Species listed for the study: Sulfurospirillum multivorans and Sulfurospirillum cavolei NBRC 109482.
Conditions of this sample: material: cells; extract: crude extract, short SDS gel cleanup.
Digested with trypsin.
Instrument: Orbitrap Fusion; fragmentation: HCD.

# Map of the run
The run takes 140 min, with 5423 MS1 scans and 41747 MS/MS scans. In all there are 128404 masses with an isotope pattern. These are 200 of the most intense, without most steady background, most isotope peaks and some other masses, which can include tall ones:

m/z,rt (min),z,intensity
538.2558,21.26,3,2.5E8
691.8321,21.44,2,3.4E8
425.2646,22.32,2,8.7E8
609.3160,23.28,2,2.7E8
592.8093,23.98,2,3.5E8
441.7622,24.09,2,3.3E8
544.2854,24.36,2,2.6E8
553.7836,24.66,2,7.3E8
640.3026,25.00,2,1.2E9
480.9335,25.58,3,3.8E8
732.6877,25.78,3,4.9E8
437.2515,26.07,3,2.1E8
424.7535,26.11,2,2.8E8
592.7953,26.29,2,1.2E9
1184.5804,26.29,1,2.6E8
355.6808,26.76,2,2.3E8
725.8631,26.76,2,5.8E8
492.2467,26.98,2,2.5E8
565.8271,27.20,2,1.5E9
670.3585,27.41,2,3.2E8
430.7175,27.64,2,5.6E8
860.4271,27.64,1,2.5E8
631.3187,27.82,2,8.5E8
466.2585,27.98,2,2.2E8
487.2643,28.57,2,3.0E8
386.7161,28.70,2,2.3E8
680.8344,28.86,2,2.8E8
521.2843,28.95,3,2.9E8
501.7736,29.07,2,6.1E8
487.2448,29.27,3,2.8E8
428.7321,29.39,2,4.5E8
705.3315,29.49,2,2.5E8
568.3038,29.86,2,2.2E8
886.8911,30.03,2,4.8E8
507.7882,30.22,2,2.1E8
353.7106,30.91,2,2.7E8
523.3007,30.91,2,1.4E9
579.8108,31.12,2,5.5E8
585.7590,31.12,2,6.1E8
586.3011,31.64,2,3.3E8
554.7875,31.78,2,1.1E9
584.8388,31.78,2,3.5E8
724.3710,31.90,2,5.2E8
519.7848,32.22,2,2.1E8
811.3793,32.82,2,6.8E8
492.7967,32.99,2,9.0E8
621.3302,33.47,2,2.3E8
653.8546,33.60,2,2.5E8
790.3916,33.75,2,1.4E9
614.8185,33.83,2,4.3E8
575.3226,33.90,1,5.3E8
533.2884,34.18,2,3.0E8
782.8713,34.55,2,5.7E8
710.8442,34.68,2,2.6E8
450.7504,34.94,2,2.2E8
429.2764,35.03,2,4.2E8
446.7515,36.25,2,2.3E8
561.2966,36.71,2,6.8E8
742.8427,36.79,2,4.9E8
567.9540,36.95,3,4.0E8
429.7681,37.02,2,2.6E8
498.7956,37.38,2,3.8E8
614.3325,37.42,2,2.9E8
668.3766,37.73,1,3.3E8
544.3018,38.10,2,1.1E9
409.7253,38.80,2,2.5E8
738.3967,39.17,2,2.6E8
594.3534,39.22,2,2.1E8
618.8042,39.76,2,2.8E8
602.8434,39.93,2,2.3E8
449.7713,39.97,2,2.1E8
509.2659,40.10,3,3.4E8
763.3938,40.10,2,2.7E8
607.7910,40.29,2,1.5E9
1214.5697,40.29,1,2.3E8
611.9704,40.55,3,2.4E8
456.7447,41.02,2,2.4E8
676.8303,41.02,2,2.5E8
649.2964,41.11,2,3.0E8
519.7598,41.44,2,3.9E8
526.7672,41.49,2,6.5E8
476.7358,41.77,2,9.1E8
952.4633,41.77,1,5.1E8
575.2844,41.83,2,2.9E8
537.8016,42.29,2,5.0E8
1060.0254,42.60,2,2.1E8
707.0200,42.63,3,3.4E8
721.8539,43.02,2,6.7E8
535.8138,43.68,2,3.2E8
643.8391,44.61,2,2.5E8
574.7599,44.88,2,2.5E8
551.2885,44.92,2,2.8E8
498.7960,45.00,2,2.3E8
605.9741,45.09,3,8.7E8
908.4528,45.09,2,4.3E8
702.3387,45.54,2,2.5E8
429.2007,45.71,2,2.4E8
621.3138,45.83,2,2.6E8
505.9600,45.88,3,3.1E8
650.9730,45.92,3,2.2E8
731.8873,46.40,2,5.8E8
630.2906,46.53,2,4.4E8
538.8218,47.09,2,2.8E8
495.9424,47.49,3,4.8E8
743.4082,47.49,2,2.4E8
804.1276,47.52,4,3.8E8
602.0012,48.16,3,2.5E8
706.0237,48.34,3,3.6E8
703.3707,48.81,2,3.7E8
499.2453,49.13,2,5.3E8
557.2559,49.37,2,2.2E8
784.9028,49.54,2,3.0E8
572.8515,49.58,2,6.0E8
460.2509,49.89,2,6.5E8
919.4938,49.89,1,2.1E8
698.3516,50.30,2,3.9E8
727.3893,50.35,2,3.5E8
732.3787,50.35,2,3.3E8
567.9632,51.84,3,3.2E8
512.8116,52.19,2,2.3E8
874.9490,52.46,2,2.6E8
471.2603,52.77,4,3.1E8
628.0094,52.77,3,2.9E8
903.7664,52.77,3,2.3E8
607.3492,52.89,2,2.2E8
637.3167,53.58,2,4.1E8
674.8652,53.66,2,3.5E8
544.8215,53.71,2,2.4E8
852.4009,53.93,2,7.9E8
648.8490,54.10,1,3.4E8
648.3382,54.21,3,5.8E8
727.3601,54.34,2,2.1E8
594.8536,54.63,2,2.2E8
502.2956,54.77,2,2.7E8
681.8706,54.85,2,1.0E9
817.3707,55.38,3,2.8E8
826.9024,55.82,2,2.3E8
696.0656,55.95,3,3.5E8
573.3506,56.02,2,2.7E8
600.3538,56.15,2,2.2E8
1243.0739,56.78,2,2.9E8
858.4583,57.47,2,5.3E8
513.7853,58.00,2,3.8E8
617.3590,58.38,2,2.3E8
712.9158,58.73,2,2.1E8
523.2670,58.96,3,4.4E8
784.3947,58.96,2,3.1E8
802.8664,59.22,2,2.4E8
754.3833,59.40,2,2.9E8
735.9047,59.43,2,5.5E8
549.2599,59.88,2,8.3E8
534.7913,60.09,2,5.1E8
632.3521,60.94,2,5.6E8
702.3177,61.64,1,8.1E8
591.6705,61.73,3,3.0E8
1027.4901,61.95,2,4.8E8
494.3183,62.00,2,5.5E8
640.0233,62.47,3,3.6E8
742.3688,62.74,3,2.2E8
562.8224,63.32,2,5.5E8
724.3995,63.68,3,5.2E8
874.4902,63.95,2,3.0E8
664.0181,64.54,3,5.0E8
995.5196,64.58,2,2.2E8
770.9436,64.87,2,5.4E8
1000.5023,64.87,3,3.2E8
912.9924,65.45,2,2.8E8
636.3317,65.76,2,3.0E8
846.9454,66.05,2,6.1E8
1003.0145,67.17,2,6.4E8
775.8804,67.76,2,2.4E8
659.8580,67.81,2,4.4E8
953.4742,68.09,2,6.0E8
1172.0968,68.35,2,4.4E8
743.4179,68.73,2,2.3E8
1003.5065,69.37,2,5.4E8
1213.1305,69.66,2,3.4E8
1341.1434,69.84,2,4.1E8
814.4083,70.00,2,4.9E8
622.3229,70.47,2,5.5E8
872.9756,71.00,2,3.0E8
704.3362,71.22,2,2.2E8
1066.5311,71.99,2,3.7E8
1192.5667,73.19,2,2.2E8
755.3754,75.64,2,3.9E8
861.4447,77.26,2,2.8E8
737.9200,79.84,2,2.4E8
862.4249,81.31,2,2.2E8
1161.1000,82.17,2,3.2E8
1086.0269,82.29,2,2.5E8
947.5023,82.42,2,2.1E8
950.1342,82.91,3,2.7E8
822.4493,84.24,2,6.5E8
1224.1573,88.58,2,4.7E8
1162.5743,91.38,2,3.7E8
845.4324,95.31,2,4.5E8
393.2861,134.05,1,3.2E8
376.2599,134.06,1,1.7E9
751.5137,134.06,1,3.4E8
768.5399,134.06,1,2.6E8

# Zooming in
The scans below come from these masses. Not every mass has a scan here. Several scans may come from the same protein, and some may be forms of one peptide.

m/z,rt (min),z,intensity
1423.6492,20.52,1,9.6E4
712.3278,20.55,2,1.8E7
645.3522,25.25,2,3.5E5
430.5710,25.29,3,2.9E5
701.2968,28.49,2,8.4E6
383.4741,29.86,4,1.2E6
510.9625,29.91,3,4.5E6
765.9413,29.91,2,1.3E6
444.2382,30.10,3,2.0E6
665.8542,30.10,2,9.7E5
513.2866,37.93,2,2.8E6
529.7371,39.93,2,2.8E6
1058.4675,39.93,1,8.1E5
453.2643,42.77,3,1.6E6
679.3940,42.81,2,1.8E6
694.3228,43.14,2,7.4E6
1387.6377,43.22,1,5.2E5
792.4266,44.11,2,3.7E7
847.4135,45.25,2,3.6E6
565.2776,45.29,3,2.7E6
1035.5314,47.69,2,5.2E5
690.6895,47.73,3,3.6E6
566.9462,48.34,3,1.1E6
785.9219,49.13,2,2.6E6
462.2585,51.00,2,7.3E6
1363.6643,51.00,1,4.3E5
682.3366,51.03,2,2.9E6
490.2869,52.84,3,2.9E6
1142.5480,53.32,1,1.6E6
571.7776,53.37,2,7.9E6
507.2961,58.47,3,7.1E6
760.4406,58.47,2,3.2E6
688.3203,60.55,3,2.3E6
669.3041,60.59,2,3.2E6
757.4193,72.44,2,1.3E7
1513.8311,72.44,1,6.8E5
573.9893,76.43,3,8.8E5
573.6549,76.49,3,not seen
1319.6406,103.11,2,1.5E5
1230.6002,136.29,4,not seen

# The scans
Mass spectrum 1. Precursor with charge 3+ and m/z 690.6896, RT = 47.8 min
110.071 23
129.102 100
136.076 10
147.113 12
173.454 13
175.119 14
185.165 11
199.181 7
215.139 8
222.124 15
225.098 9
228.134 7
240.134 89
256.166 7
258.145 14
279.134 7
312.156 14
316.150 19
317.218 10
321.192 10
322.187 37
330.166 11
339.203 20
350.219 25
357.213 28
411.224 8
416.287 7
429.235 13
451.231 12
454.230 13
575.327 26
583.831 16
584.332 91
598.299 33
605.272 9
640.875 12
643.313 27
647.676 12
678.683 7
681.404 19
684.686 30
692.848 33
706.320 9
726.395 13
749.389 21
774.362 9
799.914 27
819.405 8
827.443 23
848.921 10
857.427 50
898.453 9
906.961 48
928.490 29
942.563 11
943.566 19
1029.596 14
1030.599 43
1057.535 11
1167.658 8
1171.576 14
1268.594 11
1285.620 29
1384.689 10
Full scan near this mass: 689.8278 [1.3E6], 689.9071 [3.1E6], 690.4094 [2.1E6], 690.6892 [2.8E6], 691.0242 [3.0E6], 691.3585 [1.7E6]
Rank 1: EKVDTLVNNETTKFEFR
Confidence: 0.99
Could also be: none found
From: Uncharacterized protein (SMUL_1495, A0AA86AL15)
Interpreted peaks: y1 175.119 | y2 322.187 | y3 451.231 | y4 598.299 | y5 726.395 | y6 827.443 | y7 928.490 | y8 1057.535 | y9 1171.576 | y10 1285.620 | y10^2 643.313 | y11 1384.689 | y11^2 692.848 | y12^2 749.389 | y13^2 799.914 | y14^2 857.427 | y15^2 906.961 | y16^3 647.676 | b2 258.145 | b3 357.213 | y10-NH3 1268.594 | y14-NH3^2 848.921 | y15-NH3^2 898.453 | b2-H2O 240.134 | b3-H2O 339.203 | b4-H2O 454.230 | precursor-H2O^3 684.686 | int(TL) 215.139 | int(DTL-H2O) 312.156 | int(VDT) 316.150 | int(DTL) 330.166 | int(VDTL) 429.235
Likely also present: VLHSGEIGAVVGLK [z=2] - y1 147.113 | y3 317.218 | b3 350.219 | y4 416.287 | y10 942.563 | y11 1029.596

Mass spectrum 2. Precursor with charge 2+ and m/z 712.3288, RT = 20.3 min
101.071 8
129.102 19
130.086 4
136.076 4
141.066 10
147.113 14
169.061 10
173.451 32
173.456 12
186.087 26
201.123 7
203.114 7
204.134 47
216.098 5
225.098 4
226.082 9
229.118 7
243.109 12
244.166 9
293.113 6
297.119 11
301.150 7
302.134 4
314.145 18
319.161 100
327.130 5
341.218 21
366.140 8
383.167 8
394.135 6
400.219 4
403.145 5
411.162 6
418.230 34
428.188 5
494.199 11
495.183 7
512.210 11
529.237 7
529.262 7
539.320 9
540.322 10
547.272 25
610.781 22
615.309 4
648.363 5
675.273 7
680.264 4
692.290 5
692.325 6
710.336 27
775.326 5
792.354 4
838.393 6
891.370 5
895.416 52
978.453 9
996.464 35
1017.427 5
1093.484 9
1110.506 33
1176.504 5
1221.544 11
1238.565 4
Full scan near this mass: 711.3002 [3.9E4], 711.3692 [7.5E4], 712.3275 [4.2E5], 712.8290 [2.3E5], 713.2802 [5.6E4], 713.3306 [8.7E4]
Rank 1: ANQNTGQYEVDGK
Confidence: 0.99
Could also be: none found
From: LPS-export porin (SMUL_0871, A0AA86DXL2)
Interpreted peaks: y1 147.113 | y2 204.134 | y3 319.161 | y4 418.230 | y5 547.272 | y6 710.336 | y7 838.393 | y8 895.416 | y9 996.464 | y10 1110.506 | y11 1238.565 | b2 186.087 | b3 314.145 | b4 428.188 | b5 529.237 | y1-H2O 129.102 | y1-NH3 130.086 | y3-H2O 301.150 | y3-NH3 302.134 | y4-H2O 400.219 | y5-H2O 529.262 | y6-H2O 692.325 | y9-H2O 978.453 | y10-NH3 1093.484 | y11-NH3 1221.544 | y11-H2O^2 610.781 | b2-NH3 169.061 | b3-NH3 297.119 | b4-NH3 411.162 | b5-NH3 512.210 | int(EV-CO) 201.123 | int(NT) 216.098 | int(EV) 229.118 | int(NQ) 243.109 | int(YE) 293.113 | immonium Q 101.071 | immonium Y 136.076

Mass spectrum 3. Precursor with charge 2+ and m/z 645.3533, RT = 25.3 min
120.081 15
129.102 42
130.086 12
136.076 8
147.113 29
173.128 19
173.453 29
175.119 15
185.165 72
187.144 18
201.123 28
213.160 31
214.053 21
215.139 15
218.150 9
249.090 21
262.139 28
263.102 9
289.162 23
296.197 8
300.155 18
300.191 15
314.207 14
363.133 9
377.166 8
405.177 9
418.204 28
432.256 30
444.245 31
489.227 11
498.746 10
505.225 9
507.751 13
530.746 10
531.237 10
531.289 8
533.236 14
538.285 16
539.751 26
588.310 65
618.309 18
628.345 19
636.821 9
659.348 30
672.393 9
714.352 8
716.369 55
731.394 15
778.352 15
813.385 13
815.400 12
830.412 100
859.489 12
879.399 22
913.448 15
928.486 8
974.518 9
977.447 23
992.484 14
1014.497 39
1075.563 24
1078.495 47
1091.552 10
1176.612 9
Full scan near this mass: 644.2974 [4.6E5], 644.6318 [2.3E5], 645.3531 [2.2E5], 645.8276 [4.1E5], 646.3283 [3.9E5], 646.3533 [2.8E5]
Rank 1: ITTDKIIQDDK
Confidence: 0.99
Could also be: none found
From: Uncharacterized protein (SMUL_1495, A0AA86AL15)
Interpreted peaks: y1 147.113 | y2 262.139 | y3 377.166 | y4 505.225 | y5 618.309 | y6 731.394 | y7 859.489 | y8 974.518 | y9 1075.563 | y9^2 538.285 | y10 1176.612 | b2 215.139 | b6 672.393 | y1-H2O 129.102 | y1-NH3 130.086 | a2 187.144
Likely also present: LVTM(ox)NGAGIENR [z=2] - y1 175.119 | b2 213.160 | y2 289.162 | b3 314.207 | y3 418.204 | y4 531.289 | y5 588.310 | y6 659.348 | y7 716.369 | y8 830.412 | y9 977.447 | y10 1078.495

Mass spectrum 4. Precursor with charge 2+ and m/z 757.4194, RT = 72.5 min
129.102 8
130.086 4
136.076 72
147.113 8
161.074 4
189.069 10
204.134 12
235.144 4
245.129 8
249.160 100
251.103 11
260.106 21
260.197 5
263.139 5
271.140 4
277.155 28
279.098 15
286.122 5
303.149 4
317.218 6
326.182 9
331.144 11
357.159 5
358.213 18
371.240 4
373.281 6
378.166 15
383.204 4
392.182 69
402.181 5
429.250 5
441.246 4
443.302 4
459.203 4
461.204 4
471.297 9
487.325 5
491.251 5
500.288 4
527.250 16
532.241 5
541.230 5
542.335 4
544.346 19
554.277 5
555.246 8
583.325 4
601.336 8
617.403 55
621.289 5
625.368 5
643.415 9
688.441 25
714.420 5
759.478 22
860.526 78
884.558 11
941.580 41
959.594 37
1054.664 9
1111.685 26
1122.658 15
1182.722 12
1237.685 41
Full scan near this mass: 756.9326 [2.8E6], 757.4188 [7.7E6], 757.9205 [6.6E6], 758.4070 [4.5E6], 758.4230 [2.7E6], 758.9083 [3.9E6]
Rank 1: YIDYVTAAPFLIK
Confidence: 0.99
Could also be: none found
From: Uncharacterized protein (SMUL_1495, A0AA86AL15)
Interpreted peaks: y1 147.113 | y2 260.197 | y3 373.281 | y5 617.403 | y6 688.441 | y7 759.478 | y8 860.526 | y9 959.594 | y10 1122.658 | y11 1237.685 | b2 277.155 | b3 392.182 | b4 555.246 | y1-H2O 129.102 | y1-NH3 130.086 | y9-H2O 941.580 | y9-H2O^2 471.297 | a2 249.160 | a4 527.250 | int(YV-CO) 235.144 | int(PF) 245.129 | int(DY-CO) 251.103 | int(YV) 263.139 | int(DY) 279.098 | int(PFL) 358.213 | int(DYV) 378.166 | int(APFL) 429.250 | int(IDYV) 491.251 | immonium Y 136.076
Likely also present: GMAAAGLGGALVGGLIGK [z=2] - b2 189.069 | y2 204.134 | b3 260.106 | y3 317.218 | b4 331.144 | b5 402.181 | b6 459.203 | y5 487.325 | y6 544.346 | y7 643.415 | y10 884.558 | y12 1054.664 | y13 1111.685 | y14 1182.722

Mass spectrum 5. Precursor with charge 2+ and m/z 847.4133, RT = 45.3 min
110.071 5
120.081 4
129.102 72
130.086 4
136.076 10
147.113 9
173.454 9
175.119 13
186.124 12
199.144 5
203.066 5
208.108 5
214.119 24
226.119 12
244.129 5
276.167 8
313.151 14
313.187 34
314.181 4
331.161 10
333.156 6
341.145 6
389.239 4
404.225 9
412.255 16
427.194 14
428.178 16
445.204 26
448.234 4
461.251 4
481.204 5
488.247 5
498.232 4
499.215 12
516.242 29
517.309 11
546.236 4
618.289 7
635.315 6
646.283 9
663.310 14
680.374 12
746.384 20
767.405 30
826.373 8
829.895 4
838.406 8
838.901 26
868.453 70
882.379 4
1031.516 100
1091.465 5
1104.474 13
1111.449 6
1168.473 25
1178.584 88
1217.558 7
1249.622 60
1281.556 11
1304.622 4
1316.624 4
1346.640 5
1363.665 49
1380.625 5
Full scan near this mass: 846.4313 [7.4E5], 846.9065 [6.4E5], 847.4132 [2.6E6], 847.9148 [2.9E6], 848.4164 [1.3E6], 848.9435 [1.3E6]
Rank 1: SDKNAFYTSYLQTR
Confidence: 0.99
Could also be: none found
From: Uncharacterized protein (SMUL_1495, A0AA86AL15)
Interpreted peaks: y1 175.119 | y2 276.167 | y3 404.225 | y4 517.309 | y5 680.374 | y6 767.405 | y7 868.453 | y8 1031.516 | y9 1178.584 | y10 1249.622 | y11 1363.665 | y12^2 746.384 | b2 203.066 | b3 331.161 | b4 445.204 | b5 516.242 | b6 663.310 | b7 826.373 | y11-NH3 1346.640 | b3-H2O 313.151 | b4-H2O 427.194 | b4-NH3 428.178 | b5-H2O 498.232 | b5-NH3 499.215 | b6-NH3 646.283 | a5 488.247 | a6 635.315 | precursor-H2O^2 838.406 | precursor-NH3^2 838.901 | int(DK) 244.129 | int(KNA) 314.181 | int(NAF) 333.156 | int(KNAF) 461.251 | immonium F 120.081 | immonium Y 136.076

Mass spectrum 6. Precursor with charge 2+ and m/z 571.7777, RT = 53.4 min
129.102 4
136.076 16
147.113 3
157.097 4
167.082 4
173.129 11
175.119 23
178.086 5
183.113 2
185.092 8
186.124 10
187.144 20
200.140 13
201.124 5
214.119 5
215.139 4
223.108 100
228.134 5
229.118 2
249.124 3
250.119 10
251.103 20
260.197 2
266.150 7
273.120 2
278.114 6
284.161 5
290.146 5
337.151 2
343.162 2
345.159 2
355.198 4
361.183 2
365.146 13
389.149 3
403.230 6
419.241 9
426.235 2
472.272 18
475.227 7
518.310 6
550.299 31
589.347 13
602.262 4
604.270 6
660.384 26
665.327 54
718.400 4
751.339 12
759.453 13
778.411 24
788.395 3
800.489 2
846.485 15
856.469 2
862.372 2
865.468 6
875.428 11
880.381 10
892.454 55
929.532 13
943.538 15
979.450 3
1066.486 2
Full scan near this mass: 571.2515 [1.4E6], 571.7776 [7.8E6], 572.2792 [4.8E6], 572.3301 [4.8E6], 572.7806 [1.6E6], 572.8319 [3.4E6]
Rank 1: SYNIDFIDR
Confidence: 0.99
Could also be: none found
From: Uncharacterized protein (SMUL_1495, A0AA86AL15)
Interpreted peaks: y1 175.119 | y2 290.146 | y3 403.230 | y4 550.299 | y5 665.327 | y6 778.411 | y7 892.454 | b2 251.103 | b3 365.146 | y2-NH3 273.120 | y7-NH3 875.428 | a2 223.108 | a3 337.151 | int(NI-CO) 200.140 | int(ID-CO) 201.124 | int(NI) 228.134 | int(ID) 229.118 | int(YN-CO) 250.119 | int(YN) 278.114 | int(NID) 343.162 | immonium Y 136.076

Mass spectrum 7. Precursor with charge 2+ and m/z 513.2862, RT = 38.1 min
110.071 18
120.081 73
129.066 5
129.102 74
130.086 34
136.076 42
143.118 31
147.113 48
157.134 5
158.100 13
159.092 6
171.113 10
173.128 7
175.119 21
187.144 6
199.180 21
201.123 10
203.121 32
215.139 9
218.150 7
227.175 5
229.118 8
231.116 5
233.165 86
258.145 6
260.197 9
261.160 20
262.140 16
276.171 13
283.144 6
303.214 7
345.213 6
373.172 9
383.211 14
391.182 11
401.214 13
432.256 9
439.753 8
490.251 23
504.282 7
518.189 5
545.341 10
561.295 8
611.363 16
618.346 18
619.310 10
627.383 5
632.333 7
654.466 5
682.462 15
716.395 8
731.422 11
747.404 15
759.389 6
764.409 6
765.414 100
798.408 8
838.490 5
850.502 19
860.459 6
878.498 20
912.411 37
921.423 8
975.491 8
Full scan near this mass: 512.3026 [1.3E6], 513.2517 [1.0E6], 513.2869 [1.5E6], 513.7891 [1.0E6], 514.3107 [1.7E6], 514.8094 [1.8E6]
Rank 1: FIFKVEDK
Confidence: 0.99
Could also be: none found
From: LPS-export porin (SMUL_0871, A0AA86DXL2)
Interpreted peaks: y1 147.113 | y2 262.140 | y3 391.182 | y4 490.251 | y5 618.346 | y6 765.414 | y6^2 383.211 | y7 878.498 | y7^2 439.753 | b2 261.160 | y1-H2O 129.102 | y1-NH3 130.086 | y3-H2O 373.172 | b6-NH3 747.404 | a2 233.165 | precursor-H2O^2 504.282 | int(VE-CO) 201.123 | int(VE) 229.118 | int(FK) 276.171 | immonium F 120.081

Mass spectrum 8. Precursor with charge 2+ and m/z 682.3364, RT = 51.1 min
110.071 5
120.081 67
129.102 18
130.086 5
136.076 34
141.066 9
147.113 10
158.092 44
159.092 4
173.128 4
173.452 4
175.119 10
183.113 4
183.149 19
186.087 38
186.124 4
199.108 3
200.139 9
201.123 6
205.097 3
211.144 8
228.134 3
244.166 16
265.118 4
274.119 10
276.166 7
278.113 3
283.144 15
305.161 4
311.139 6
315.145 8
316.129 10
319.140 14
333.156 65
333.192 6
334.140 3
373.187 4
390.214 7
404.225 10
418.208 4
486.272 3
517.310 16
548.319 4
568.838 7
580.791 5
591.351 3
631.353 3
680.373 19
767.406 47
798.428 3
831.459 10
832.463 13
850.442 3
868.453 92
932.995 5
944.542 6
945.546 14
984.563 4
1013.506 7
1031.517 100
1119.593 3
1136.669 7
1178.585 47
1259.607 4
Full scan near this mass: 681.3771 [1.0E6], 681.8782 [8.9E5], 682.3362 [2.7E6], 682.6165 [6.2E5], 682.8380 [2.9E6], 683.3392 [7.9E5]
Against scan 5, this peptide measures about 330.15 Da lighter. Recurring here: that scan's y2, y3, y4, y5, y6, y7, y8 and y9. Moved by the same mass: scan 5's b5 to 186.087 (b2 here), b6 to 333.156 (b3 here).
Rank 1: NAFYTSYLQTR
Confidence: 0.99
Could also be: none found
From: Uncharacterized protein (SMUL_1495, A0AA86AL15)
Interpreted peaks: y1 175.119 | y2 276.166 | y3 404.225 | y4 517.310 | y5 680.373 | y6 767.406 | y7 868.453 | y8 1031.517 | y9 1178.585 | b2 186.087 | b3 333.156 | y7-H2O 850.442 | y8-H2O 1013.506 | y9-H2O^2 580.791 | b3-H2O 315.145 | b3-NH3 316.129 | a2 158.092 | a3 305.161 | int(YT) 265.118 | int(FY-CO) 283.144 | int(FY) 311.139 | immonium F 120.081 | immonium Y 136.076

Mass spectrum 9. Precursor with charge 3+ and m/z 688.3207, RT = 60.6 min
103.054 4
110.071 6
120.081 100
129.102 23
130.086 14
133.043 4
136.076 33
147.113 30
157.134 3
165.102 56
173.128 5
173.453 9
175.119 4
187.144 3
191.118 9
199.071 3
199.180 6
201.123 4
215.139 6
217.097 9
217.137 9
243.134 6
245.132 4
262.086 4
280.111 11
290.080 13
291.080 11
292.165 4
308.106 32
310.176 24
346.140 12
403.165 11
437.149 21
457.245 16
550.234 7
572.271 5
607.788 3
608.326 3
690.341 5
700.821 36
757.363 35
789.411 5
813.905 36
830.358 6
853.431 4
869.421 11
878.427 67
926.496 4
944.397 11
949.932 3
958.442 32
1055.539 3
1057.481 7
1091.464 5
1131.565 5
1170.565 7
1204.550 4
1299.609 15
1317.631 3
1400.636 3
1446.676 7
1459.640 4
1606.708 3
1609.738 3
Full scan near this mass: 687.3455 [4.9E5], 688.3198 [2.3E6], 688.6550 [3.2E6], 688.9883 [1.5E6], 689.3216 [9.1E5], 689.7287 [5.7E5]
Rank 1: FC(cam)ELIGERIDEEDFYK
Confidence: 0.99
Could also be: none found
From: Uncharacterized protein (SMUL_1495, A0AA86AL15)
Interpreted peaks: y1 147.113 | y2 310.176 | y3 457.245 | y4 572.271 | y6 830.358 | y9^2 607.788 | y11 1400.636 | y11^2 700.821 | y12^2 757.363 | y13^2 813.905 | y14^2 878.427 | y15^2 958.442 | b2 308.106 | b3 437.149 | b4 550.234 | b13 1606.708 | y1-H2O 129.102 | y1-NH3 130.086 | y2-H2O 292.165 | y14-H2O^2 869.421 | a2 280.111 | int(EL-CO) 215.139 | int(EL) 243.134 | int(C(cam)E-CO) 262.086 | int(C(cam)E) 290.080 | int(C(cam)EL) 403.165 | immonium F 120.081 | immonium C(cam) 133.043 | immonium Y 136.076

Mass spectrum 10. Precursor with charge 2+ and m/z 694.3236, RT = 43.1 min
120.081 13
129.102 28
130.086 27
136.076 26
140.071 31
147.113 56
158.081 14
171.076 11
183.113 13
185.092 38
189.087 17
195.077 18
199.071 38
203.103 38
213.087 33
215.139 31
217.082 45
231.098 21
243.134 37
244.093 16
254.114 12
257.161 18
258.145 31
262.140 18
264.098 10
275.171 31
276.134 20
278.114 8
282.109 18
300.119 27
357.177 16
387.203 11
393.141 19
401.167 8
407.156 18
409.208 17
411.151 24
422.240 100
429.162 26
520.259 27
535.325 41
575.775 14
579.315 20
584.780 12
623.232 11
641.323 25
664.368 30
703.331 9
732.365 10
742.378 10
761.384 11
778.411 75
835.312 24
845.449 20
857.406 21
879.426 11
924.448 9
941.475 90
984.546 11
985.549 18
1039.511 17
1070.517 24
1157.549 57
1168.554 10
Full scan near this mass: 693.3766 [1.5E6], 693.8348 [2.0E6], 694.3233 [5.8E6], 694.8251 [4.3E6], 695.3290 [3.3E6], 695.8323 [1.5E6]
Rank 1: ETSEYNEIFQK
Confidence: 0.99
Could also be: none found
From: Uncharacterized protein (SMUL_1495, A0AA86AL15)
Interpreted peaks: y1 147.113 | y2 275.171 | y3 422.240 | y4 535.325 | y5 664.368 | y6 778.411 | y7 941.475 | y8 1070.517 | y9 1157.549 | b2 231.098 | y1-H2O 129.102 | y1-NH3 130.086 | y2-H2O 257.161 | y2-NH3 258.145 | y6-NH3 761.384 | y7-NH3 924.448 | b2-H2O 213.087 | b3-H2O 300.119 | b4-H2O 429.162 | b7-H2O 835.312 | a2 203.103 | int(TS-H2O) 171.076 | int(TS) 189.087 | int(SE-H2O) 199.071 | int(EI-CO) 215.139 | int(SE) 217.082 | int(EI) 243.134 | int(NE) 244.093 | int(FQ) 276.134 | int(YN) 278.114 | int(NEI) 357.177 | int(EYN) 407.156 | immonium F 120.081 | immonium Y 136.076

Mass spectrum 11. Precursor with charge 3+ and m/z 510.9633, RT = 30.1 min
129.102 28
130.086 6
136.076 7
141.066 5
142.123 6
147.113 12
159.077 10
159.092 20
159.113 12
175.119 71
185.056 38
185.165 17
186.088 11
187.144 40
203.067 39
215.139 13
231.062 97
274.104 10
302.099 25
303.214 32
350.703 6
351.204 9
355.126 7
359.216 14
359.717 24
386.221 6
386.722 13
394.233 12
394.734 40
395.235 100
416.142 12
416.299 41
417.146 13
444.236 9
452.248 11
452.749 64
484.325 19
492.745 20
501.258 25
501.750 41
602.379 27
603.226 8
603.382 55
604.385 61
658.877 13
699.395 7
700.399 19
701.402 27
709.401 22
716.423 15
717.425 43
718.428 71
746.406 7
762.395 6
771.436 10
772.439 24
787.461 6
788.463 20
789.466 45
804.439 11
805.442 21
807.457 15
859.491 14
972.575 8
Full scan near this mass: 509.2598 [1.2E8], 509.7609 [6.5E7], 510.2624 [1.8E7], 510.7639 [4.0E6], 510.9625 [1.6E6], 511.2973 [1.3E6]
Compared with scan 3, the neutral mass is about 241.18 Da heavier. Shared peaks include that scan's b2 and y1. Shifted by that mass, divided by the ion's charge: that scan's y4 to 746.406 (y6 here), y5 to 859.491 (y7 here), y6 to 972.575 (y8 here), y9^2 to 658.877 (y11^2 here).
Rank 1: ITTDKIIQDDKIK
Confidence: 0.90
Could also be: none found
From: Uncharacterized protein (SMUL_1495, A0AA86AL15)
Interpreted peaks: y1 147.113 | y6 746.406 | y7 859.491 | y8 972.575 | y11^2 658.877 | y12^2 709.401 | b2 215.139 | y1-H2O 129.102 | y1-NH3 130.086 | y12-H2O^2 700.399 | a2 187.144

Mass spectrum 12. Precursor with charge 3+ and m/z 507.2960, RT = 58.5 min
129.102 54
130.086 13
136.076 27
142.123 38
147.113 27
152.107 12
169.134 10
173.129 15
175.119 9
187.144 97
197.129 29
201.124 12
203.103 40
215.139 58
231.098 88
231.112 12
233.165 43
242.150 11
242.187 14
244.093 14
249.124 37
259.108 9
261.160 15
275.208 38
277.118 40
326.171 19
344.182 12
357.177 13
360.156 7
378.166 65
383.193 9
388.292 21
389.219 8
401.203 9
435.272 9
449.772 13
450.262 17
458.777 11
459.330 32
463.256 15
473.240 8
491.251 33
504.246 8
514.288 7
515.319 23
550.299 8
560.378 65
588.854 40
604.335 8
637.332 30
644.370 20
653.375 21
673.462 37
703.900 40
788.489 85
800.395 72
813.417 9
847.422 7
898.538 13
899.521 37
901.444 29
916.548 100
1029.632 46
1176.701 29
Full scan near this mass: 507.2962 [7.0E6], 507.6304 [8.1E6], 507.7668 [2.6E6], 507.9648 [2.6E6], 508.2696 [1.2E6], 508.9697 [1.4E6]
Rank 1: ITEFIQDLTALKK
Confidence: 0.99
Could also be: none found
From: Uncharacterized protein (SMUL_1495, A0AA86AL15)
Interpreted peaks: y1 147.113 | y2 275.208 | y3 388.292 | y4 459.330 | y5 560.378 | y6 673.462 | y7 788.489 | y8 916.548 | y8^2 458.777 | y9 1029.632 | y9^2 515.319 | y10 1176.701 | y10^2 588.854 | y11^2 653.375 | y12^2 703.900 | b2 215.139 | b3 344.182 | b4 491.251 | b5 604.335 | b7 847.422 | y1-H2O 129.102 | y1-NH3 130.086 | y8-H2O 898.538 | y8-NH3 899.521 | y8-H2O^2 449.772 | y8-NH3^2 450.262 | y11-H2O^2 644.370 | b2-H2O 197.129 | b3-H2O 326.171 | b4-H2O 473.240 | a2 187.144 | a4 463.256 | int(TE-CO) 203.103 | int(TE) 231.098 | int(FI-CO) 233.165 | int(IQ) 242.150 | int(LK) 242.187 | int(QD) 244.093 | int(EF-CO) 249.124 | int(EF-H2O) 259.108 | int(FI) 261.160 | int(EF) 277.118 | int(IQD) 357.177 | int(TEF-H2O) 360.156 | int(TEF) 378.166 | int(FIQ) 389.219 | int(DLTA) 401.203 | int(FIQD) 504.246
Likely also present: LTYSDLFR [z=2] - y1 175.119 | y3 435.272 | y4 550.299 | y5 637.332 | y6 800.395 | y7 901.444

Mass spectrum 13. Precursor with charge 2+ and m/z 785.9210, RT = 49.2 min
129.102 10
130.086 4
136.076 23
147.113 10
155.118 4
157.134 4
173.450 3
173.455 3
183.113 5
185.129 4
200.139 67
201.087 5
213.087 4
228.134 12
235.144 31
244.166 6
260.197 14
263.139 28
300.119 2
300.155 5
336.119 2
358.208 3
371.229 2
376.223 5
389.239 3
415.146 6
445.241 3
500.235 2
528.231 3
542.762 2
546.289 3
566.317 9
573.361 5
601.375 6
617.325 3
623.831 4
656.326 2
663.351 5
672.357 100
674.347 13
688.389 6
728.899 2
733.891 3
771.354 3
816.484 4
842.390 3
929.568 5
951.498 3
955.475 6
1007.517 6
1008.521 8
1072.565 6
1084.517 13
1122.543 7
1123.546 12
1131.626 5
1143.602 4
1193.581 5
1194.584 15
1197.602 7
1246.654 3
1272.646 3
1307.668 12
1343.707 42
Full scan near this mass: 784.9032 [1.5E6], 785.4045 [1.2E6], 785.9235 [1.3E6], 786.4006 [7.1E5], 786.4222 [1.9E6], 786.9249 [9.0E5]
Rank 1: NIPDSDLKDAIEIK
Confidence: 0.99
Could also be: none found
From: Uncharacterized protein (SMUL_1495, A0AA86AL15)
Interpreted peaks: y1 147.113 | y2 260.197 | y3 389.239 | y5 573.361 | y6 688.389 | y7 816.484 | y8 929.568 | y10 1131.626 | y10^2 566.317 | y11 1246.654 | y11^2 623.831 | y12 1343.707 | y12^2 672.357 | y13^2 728.899 | b2 228.134 | b12^2 656.326 | y1-H2O 129.102 | y1-NH3 130.086 | y3-H2O 371.229 | y12-H2O^2 663.351 | a2 200.139 | int(AI-CO) 157.134 | int(AI) 185.129 | int(PD) 213.087 | int(PDS) 300.119 | int(DAI) 300.155 | int(PDSD) 415.146 | int(PDSDL) 528.231
Likely also present: YVLADGYLGATSNPK [z=2] - y2 244.166 | b2 263.139 | y3 358.208 | b3 376.223 | y4 445.241 | y5 546.289 | y6 617.325 | y7 674.347 | y10 1007.517 | y11 1122.543 | y12 1193.581

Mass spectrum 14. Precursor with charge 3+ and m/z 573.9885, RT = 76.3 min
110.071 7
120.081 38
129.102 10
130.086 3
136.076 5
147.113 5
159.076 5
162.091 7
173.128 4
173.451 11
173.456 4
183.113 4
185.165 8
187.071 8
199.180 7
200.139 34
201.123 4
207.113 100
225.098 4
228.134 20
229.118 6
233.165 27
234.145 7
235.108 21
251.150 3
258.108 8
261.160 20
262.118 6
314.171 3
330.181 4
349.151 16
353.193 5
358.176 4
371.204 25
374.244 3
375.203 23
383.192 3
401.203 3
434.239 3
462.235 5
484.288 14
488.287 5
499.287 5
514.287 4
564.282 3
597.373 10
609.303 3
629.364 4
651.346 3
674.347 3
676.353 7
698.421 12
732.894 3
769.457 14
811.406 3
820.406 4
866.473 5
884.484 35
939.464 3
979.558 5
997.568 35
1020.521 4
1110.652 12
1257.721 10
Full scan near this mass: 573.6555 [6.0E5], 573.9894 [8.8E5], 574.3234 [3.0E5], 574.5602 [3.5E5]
Rank 1: SFNIFIIDATLIHSK via the M+1 peak
Confidence: 0.99
Could also be: none found
From: Uncharacterized protein (SMUL_1495, A0AA86AL15)
Interpreted peaks: y1 147.113 | y2 234.145 | y3 371.204 | y4 484.288 | y5 597.373 | y6 698.421 | y7 769.457 | y8 884.484 | y9 997.568 | y9^2 499.287 | y10 1110.652 | y11 1257.721 | y11^2 629.364 | b2 235.108 | b3 349.151 | b4 462.235 | b5 609.303 | y1-H2O 129.102 | y1-NH3 130.086 | y3-H2O 353.193 | y8-H2O 866.473 | y9-H2O 979.558 | a2 207.113 | a4 434.239 | int(DA-CO) 159.076 | int(DA) 187.071 | int(NI-CO) 200.139 | int(ID-CO) 201.123 | int(HS) 225.098 | int(NI) 228.134 | int(ID) 229.118 | int(IF-CO) 233.165 | int(IH) 251.150 | int(IF) 261.160 | int(FN) 262.118 | int(IFI) 374.244 | int(FNI) 375.203 | int(IDAT) 401.203 | int(NIFI) 488.287 | immonium H 110.071 | immonium F 120.081

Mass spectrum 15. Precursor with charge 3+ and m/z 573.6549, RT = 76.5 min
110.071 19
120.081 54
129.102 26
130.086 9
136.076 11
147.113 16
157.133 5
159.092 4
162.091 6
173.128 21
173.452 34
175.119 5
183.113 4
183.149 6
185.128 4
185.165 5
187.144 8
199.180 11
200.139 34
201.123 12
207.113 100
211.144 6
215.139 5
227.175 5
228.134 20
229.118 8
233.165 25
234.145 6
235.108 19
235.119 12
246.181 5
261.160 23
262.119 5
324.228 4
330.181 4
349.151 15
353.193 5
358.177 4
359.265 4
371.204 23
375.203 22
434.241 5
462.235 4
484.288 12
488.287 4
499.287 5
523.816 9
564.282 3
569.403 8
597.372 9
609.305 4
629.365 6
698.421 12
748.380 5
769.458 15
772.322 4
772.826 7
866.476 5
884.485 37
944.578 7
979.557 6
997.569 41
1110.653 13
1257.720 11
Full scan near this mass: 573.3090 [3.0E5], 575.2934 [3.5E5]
Rank 1: SFNIFIIDATLIHSK
Confidence: 0.99
Could also be: none found
From: Uncharacterized protein (SMUL_1495, A0AA86AL15)
Interpreted peaks: y1 147.113 | y2 234.145 | y3 371.204 | y4 484.288 | y5 597.372 | y6 698.421 | y7 769.458 | y8 884.485 | y9 997.569 | y9^2 499.287 | y10 1110.653 | y11 1257.720 | y11^2 629.365 | b2 235.108 | b3 349.151 | b4 462.235 | b5 609.305 | y1-H2O 129.102 | y1-NH3 130.086 | y3-H2O 353.193 | y8-H2O 866.476 | y9-H2O 979.557 | a2 207.113 | a4 434.241 | int(TL-CO) 187.144 | int(II-CO) 199.180 | int(NI-CO) 200.139 | int(ID-CO) 201.123 | int(TL) 215.139 | int(II) 227.175 | int(NI) 228.134 | int(ID) 229.118 | int(IF-CO) 233.165 | int(IF) 261.160 | int(FN) 262.119 | int(FNI) 375.203 | int(NIFI) 488.287 | immonium H 110.071 | immonium F 120.081

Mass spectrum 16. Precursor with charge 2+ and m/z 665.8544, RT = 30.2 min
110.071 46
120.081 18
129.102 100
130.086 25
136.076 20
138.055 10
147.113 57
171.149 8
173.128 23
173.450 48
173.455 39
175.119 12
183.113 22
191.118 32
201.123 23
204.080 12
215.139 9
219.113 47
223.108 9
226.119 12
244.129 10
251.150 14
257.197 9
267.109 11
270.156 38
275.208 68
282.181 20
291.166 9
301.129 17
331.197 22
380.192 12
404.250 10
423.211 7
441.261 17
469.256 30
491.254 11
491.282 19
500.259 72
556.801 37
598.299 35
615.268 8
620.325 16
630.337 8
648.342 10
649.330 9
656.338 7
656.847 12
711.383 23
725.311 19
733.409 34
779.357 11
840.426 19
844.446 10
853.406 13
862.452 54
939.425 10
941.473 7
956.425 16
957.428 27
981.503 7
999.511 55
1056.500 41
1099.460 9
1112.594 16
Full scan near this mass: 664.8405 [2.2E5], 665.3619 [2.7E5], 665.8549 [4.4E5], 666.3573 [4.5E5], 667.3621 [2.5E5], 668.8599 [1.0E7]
Rank 1: AFLHEIETDKK
Confidence: 0.99
Could also be: none found
From: LPS-export porin (SMUL_0871, A0AA86DXL2)
Interpreted peaks: y1 147.113 | y2 275.208 | y4 491.282 | y5 620.325 | y6 733.409 | y7 862.452 | y8 999.511 | y8^2 500.259 | y9 1112.594 | y9^2 556.801 | y10^2 630.337 | b2 219.113 | b4 469.256 | b5 598.299 | b6 711.383 | b7 840.426 | b8 941.473 | b9 1056.500 | y1-H2O 129.102 | y1-NH3 130.086 | y2-H2O 257.197 | y7-H2O 844.446 | y8-H2O 981.503 | y8-H2O^2 491.254 | a2 191.118 | a4 441.261 | precursor-H2O^2 656.847 | int(DK) 244.129 | int(LH) 251.150 | int(HE) 267.109 | int(LHE) 380.192 | immonium H 110.071 | immonium F 120.081

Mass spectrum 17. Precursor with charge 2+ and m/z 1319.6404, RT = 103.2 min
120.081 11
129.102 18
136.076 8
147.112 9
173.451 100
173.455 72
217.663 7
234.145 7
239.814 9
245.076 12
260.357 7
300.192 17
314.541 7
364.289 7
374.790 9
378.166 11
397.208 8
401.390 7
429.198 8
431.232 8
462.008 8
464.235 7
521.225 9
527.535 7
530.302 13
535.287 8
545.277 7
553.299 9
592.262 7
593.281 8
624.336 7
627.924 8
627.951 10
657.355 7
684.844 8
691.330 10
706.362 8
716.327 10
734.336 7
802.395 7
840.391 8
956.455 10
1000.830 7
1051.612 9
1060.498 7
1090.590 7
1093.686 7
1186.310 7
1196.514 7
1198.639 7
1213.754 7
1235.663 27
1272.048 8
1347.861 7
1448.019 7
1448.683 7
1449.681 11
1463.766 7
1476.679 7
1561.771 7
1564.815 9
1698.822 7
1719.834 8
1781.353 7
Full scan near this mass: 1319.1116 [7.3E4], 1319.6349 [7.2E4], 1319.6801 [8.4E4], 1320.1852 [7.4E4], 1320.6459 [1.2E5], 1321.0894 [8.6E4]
Rank 1: VYDELALDSAIEYSISYIETESK
Confidence: 0.99
Could also be: none found
From: Uncharacterized protein (SMUL_1495, A0AA86AL15)
Interpreted peaks: y1 147.112 | y2 234.145 | y4 464.235 | y5 593.281 | y6 706.362 | y8 956.455 | y12 1448.683 | y13 1561.771 | y15 1719.834 | b3 378.166 | b6 691.330 | y1-H2O 129.102 | y12-NH3^2 716.327 | immonium Y 136.076 | y12 13C 1449.681

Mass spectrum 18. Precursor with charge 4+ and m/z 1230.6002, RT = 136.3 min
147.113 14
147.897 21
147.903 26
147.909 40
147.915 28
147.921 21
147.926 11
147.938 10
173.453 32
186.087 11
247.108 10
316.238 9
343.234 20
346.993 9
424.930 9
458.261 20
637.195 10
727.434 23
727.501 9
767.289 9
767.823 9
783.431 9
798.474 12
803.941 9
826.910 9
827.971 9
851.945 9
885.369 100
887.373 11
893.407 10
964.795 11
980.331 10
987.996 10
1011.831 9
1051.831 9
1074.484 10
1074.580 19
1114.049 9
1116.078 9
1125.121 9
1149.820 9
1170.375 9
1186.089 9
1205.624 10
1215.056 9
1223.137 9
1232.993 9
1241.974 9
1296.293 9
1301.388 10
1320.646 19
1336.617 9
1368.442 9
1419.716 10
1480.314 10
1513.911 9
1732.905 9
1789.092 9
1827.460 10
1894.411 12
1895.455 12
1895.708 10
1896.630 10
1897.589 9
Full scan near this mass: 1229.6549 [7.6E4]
Rank 1: unassigned

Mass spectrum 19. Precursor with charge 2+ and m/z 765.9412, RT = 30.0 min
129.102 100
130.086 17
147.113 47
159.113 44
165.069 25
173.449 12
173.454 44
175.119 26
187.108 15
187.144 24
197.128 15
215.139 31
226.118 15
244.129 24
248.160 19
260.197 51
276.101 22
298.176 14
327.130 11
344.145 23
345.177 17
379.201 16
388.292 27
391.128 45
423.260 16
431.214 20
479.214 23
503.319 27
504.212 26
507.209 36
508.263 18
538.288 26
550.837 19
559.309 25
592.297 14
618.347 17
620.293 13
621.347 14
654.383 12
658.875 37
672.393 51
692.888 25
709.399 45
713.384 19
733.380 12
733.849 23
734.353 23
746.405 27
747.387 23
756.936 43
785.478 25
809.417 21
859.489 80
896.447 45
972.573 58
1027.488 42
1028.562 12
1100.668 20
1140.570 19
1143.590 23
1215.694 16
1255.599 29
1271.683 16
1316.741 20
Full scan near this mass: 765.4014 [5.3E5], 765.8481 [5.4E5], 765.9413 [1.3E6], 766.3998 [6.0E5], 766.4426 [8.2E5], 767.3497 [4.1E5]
The same neutral mass as scan 11, in a different charge state and at about the same time. Recurring here: that scan's b2, y1, y6, y7, y8, y11^2 and y12^2.
Rank 1: ITTDKIIQDDKIK
Confidence: 0.99
Could also be: none found
From: Uncharacterized protein (SMUL_1495, A0AA86AL15)
Interpreted peaks: y1 147.113 | y2 260.197 | y3 388.292 | y4 503.319 | y5 618.347 | y6 746.405 | y7 859.489 | y8 972.573 | y9 1100.668 | y9^2 550.837 | y10 1215.694 | y11 1316.741 | y11^2 658.875 | y12^2 709.399 | b2 215.139 | b4 431.214 | b5 559.309 | b6 672.393 | b7 785.478 | b9 1028.562 | b10 1143.590 | b11 1271.683 | b12^2 692.888 | y1-H2O 129.102 | y1-NH3 130.086 | b2-H2O 197.128 | b3-H2O 298.176 | b6-H2O 654.383 | a2 187.144 | precursor-H2O^2 756.936 | int(DK) 244.129 | int(TDK) 345.177

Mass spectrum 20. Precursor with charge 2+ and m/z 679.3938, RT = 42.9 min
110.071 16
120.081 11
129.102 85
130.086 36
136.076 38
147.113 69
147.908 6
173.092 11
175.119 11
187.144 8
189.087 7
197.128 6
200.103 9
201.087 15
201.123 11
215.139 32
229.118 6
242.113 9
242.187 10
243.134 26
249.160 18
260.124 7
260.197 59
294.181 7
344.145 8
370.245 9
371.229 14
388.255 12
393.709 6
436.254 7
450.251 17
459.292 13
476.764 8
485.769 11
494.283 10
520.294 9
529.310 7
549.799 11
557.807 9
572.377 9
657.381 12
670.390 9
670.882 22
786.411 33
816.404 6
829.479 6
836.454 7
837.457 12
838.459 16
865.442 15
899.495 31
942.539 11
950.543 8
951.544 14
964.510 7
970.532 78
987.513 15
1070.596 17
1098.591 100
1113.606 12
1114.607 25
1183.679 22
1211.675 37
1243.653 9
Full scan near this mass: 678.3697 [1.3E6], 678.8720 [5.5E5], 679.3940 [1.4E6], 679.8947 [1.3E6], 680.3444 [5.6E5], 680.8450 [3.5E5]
Rank 1: TSAIRQELAQLK
Confidence: 0.99
Could also be: none found
From: Uncharacterized protein (SMUL_1495, A0AA86AL15)
Interpreted peaks: y1 147.113 | y2 260.197 | y3 388.255 | y4 459.292 | y5 572.377 | y7 829.479 | b2 189.087 | b3 260.124 | b5 529.310 | b7 786.411 | b7^2 393.709 | b8 899.495 | b8^2 450.251 | b9 970.532 | b9^2 485.769 | b10 1098.591 | b10^2 549.799 | b11 1211.675 | y1-H2O 129.102 | y1-NH3 130.086 | y2-H2O 242.187 | y3-H2O 370.245 | y3-NH3 371.229 | b3-H2O 242.113 | b9-H2O^2 476.764 | a9 942.539 | a10 1070.596 | a11 1183.679 | precursor-H2O^2 670.390 | precursor-NH3^2 670.882 | int(AQ) 200.103 | int(EL-CO) 215.139 | int(EL) 243.134

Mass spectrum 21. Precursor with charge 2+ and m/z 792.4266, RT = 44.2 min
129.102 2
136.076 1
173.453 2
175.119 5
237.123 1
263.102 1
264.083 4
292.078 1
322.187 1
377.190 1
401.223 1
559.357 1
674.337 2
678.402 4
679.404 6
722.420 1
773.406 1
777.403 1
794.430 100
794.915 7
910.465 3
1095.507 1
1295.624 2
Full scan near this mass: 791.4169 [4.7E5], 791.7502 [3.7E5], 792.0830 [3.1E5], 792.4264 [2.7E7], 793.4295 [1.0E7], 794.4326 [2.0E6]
Rank 1: no peptide assigned

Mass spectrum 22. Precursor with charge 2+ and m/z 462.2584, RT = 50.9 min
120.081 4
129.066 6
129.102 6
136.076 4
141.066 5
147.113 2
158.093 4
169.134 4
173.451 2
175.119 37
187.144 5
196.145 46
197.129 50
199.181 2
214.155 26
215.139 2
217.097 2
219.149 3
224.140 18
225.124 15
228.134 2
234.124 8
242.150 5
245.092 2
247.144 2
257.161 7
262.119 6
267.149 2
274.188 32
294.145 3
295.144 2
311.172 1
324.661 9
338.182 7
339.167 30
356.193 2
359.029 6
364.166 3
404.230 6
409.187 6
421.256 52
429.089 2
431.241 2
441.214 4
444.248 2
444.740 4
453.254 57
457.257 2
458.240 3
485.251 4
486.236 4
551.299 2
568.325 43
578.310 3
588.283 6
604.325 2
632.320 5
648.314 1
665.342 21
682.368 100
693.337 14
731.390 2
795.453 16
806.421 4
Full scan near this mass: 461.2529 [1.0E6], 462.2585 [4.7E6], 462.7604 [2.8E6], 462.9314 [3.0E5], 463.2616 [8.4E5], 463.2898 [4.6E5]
Rank 1: QLNFFVR
Confidence: 0.99
Could also be: none found
From: Uncharacterized protein (SMUL_1495, A0AA86AL15)
Interpreted peaks: y1 175.119 | y2 274.188 | y3 421.256 | y4 568.325 | y5 682.368 | y6 795.453 | b2 242.150 | b3 356.193 | y1-NH3 158.093 | y2-NH3 257.161 | y3-NH3 404.230 | y4-NH3 551.299 | y5-NH3 665.342 | b2-H2O 224.140 | b2-NH3 225.124 | b3-H2O 338.182 | b3-NH3 339.167 | b4-H2O 485.251 | b4-NH3 486.236 | b5-H2O 632.320 | b6-H2O 731.390 | a2 214.155 | precursor-H2O^2 453.254 | int(FV-CO) 219.149 | int(LN) 228.134 | int(NF-CO) 234.124 | int(FV) 247.144 | int(NF) 262.119 | int(FF-CO) 267.149 | int(FF) 295.144 | int(NFF) 409.187 | immonium F 120.081

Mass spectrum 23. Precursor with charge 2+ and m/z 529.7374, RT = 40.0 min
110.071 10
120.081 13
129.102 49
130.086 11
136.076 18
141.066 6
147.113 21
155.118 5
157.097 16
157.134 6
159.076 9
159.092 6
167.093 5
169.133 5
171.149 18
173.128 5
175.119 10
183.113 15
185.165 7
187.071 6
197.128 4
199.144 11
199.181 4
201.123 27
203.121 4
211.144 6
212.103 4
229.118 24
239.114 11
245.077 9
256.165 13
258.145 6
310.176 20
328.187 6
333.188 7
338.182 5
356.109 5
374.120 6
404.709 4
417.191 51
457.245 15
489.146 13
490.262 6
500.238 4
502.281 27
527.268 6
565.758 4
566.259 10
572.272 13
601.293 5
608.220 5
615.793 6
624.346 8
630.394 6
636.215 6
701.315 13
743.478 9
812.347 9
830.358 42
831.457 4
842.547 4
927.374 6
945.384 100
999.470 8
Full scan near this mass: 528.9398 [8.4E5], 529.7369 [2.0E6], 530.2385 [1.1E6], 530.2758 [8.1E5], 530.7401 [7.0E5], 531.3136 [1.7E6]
Relative to scan 9, this peptide measures about 1004.48 Da lighter. Shared peaks include scan 9's y1, y2, y3, y4 and y6.
Rank 1: IDEEDFYK
Confidence: 0.99
Could also be: none found
From: Uncharacterized protein (SMUL_1495, A0AA86AL15)
Interpreted peaks: y1 147.113 | y2 310.176 | y3 457.245 | y4 572.272 | y5 701.315 | y6 830.358 | y7 945.384 | b2 229.118 | y1-H2O 129.102 | y1-NH3 130.086 | y6-H2O 812.347 | y7-H2O 927.374 | a2 201.123 | int(DE) 245.077 | int(DEE-H2O) 356.109 | int(DEE) 374.120 | int(DEED) 489.146 | immonium F 120.081 | immonium Y 136.076

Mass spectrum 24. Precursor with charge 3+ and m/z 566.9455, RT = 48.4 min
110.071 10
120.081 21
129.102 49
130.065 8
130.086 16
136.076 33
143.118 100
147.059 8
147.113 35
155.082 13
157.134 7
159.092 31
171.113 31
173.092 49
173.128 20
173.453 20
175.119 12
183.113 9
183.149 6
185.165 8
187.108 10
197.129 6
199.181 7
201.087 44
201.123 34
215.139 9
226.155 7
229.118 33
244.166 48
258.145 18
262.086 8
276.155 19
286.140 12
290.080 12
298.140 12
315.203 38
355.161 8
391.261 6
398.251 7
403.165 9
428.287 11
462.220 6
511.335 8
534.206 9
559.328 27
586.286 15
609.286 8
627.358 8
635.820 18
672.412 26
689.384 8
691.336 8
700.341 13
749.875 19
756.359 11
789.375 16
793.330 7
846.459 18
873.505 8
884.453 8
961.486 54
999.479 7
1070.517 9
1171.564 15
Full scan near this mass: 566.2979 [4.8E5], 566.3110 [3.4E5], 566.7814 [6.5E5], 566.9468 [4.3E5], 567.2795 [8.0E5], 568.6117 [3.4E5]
Rank 1: AEVEVTADKFFADEK
Confidence: 0.99
Could also be: none found
From: LPS-export porin (SMUL_0871, A0AA86DXL2)
Interpreted peaks: y1 147.113 | y2 276.155 | y4 462.220 | y5 609.286 | y6 756.359 | y7 884.453 | y8 999.479 | y9 1070.517 | y10 1171.564 | y10^2 586.286 | y11^2 635.820 | y13^2 749.875 | b2 201.087 | y1-H2O 129.102 | y1-NH3 130.086 | y2-H2O 258.145 | y12-H2O^2 691.336 | a2 173.092 | immonium F 120.081

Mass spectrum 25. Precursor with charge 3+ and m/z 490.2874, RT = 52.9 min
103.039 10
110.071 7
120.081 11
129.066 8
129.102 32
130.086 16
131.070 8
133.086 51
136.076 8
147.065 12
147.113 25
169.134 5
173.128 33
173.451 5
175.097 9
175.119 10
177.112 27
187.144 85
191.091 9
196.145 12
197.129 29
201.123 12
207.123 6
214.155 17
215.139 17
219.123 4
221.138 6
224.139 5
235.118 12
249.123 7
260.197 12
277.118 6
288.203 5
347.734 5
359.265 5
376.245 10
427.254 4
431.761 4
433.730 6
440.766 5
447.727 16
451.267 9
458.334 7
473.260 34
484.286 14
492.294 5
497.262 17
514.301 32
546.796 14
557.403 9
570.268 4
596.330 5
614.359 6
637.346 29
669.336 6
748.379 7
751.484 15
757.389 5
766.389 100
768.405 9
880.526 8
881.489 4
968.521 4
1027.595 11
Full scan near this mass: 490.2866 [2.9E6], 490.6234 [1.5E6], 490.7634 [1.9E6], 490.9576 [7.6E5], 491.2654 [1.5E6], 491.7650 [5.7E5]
Rank 1: QISIFEGHVVVIK
Confidence: 0.99
Could also be: none found
From: LPS-export porin (SMUL_0871, A0AA86DXL2)
Interpreted peaks: y1 147.113 | y2 260.197 | y3 359.265 | y4 458.334 | y5 557.403 | y6^2 347.734 | y7 751.484 | y7^2 376.245 | y8 880.526 | y8^2 440.766 | y9 1027.595 | y9^2 514.301 | y11^2 614.359 | y1-H2O 129.102 | y1-NH3 130.086 | y8-H2O^2 431.761 | b2-H2O 224.139 | b7-H2O 757.389 | b8-H2O^2 447.727 | b9-H2O^2 497.262 | b10-H2O^2 546.796 | b11-H2O^2 596.330 | a2 214.155 | precursor-H2O^3 484.286 | immonium H 110.071 | immonium F 120.081

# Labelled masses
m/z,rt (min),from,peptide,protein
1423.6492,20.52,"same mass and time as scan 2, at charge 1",ANQNTGQYEVDGK,LPS-export porin (A0AA86DXL2)
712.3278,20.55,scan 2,ANQNTGQYEVDGK,LPS-export porin (A0AA86DXL2)
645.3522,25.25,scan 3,ITTDKIIQDDK,Uncharacterized protein (A0AA86AL15)
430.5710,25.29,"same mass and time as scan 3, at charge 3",ITTDKIIQDDK,Uncharacterized protein (A0AA86AL15)
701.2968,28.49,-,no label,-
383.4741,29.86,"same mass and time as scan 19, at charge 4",ITTDKIIQDDKIK,Uncharacterized protein (A0AA86AL15)
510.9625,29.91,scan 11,ITTDKIIQDDKIK,Uncharacterized protein (A0AA86AL15)
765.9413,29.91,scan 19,ITTDKIIQDDKIK,Uncharacterized protein (A0AA86AL15)
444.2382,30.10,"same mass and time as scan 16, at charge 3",AFLHEIETDKK,LPS-export porin (A0AA86DXL2)
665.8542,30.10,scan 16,AFLHEIETDKK,LPS-export porin (A0AA86DXL2)
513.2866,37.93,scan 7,FIFKVEDK,LPS-export porin (A0AA86DXL2)
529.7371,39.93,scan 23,IDEEDFYK,Uncharacterized protein (A0AA86AL15)
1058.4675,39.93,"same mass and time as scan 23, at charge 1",IDEEDFYK,Uncharacterized protein (A0AA86AL15)
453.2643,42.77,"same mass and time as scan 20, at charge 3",TSAIRQELAQLK,Uncharacterized protein (A0AA86AL15)
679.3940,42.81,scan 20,TSAIRQELAQLK,Uncharacterized protein (A0AA86AL15)
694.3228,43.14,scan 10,ETSEYNEIFQK,Uncharacterized protein (A0AA86AL15)
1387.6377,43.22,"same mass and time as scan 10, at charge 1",ETSEYNEIFQK,Uncharacterized protein (A0AA86AL15)
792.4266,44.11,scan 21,no label,-
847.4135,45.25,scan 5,SDKNAFYTSYLQTR,Uncharacterized protein (A0AA86AL15)
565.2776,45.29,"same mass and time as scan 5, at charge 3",SDKNAFYTSYLQTR,Uncharacterized protein (A0AA86AL15)
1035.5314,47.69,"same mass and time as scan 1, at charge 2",EKVDTLVNNETTKFEFR,Uncharacterized protein (A0AA86AL15)
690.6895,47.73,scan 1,EKVDTLVNNETTKFEFR,Uncharacterized protein (A0AA86AL15)
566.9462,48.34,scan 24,AEVEVTADKFFADEK,LPS-export porin (A0AA86DXL2)
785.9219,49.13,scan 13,NIPDSDLKDAIEIK,Uncharacterized protein (A0AA86AL15)
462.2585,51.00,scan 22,QLNFFVR,Uncharacterized protein (A0AA86AL15)
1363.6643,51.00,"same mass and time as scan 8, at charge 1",NAFYTSYLQTR,Uncharacterized protein (A0AA86AL15)
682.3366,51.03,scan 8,NAFYTSYLQTR,Uncharacterized protein (A0AA86AL15)
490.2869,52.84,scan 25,QISIFEGHVVVIK,LPS-export porin (A0AA86DXL2)
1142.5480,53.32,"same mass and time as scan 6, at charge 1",SYNIDFIDR,Uncharacterized protein (A0AA86AL15)
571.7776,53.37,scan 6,SYNIDFIDR,Uncharacterized protein (A0AA86AL15)
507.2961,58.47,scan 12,ITEFIQDLTALKK,Uncharacterized protein (A0AA86AL15)
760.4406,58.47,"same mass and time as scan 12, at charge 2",ITEFIQDLTALKK,Uncharacterized protein (A0AA86AL15)
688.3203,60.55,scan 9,FC(cam)ELIGERIDEEDFYK,Uncharacterized protein (A0AA86AL15)
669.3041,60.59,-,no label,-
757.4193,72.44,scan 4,YIDYVTAAPFLIK,Uncharacterized protein (A0AA86AL15)
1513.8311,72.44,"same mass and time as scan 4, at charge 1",YIDYVTAAPFLIK,Uncharacterized protein (A0AA86AL15)
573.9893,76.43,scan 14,SFNIFIIDATLIHSK via the M+1 peak,Uncharacterized protein (A0AA86AL15)
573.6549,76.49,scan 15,SFNIFIIDATLIHSK,Uncharacterized protein (A0AA86AL15)
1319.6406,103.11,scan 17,VYDELALDSAIEYSISYIETESK,Uncharacterized protein (A0AA86AL15)
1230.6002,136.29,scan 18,no label,-

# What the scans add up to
- Scans 1, 3, 4, 5, 6, 8, 9, 10, 11, 12, 13, 14, 15, 17, 19, 20, 22 and 23: 16 peptides of Uncharacterized protein (SMUL_1495, A0AA86AL15). These scans cover residues 39-52, 64-100, 106-120, 130-142, 193-208, 247-255, 369-391, 395-411, 455-461, 468-480 and 483-495 of its 508 residues.
- Scans 2, 7, 16, 24 and 25: 5 peptides of LPS-export porin (SMUL_0871, A0AA86DXL2). These scans cover residues 18-32, 34-46, 108-118, 126-138 and 145-152 of its 154 residues.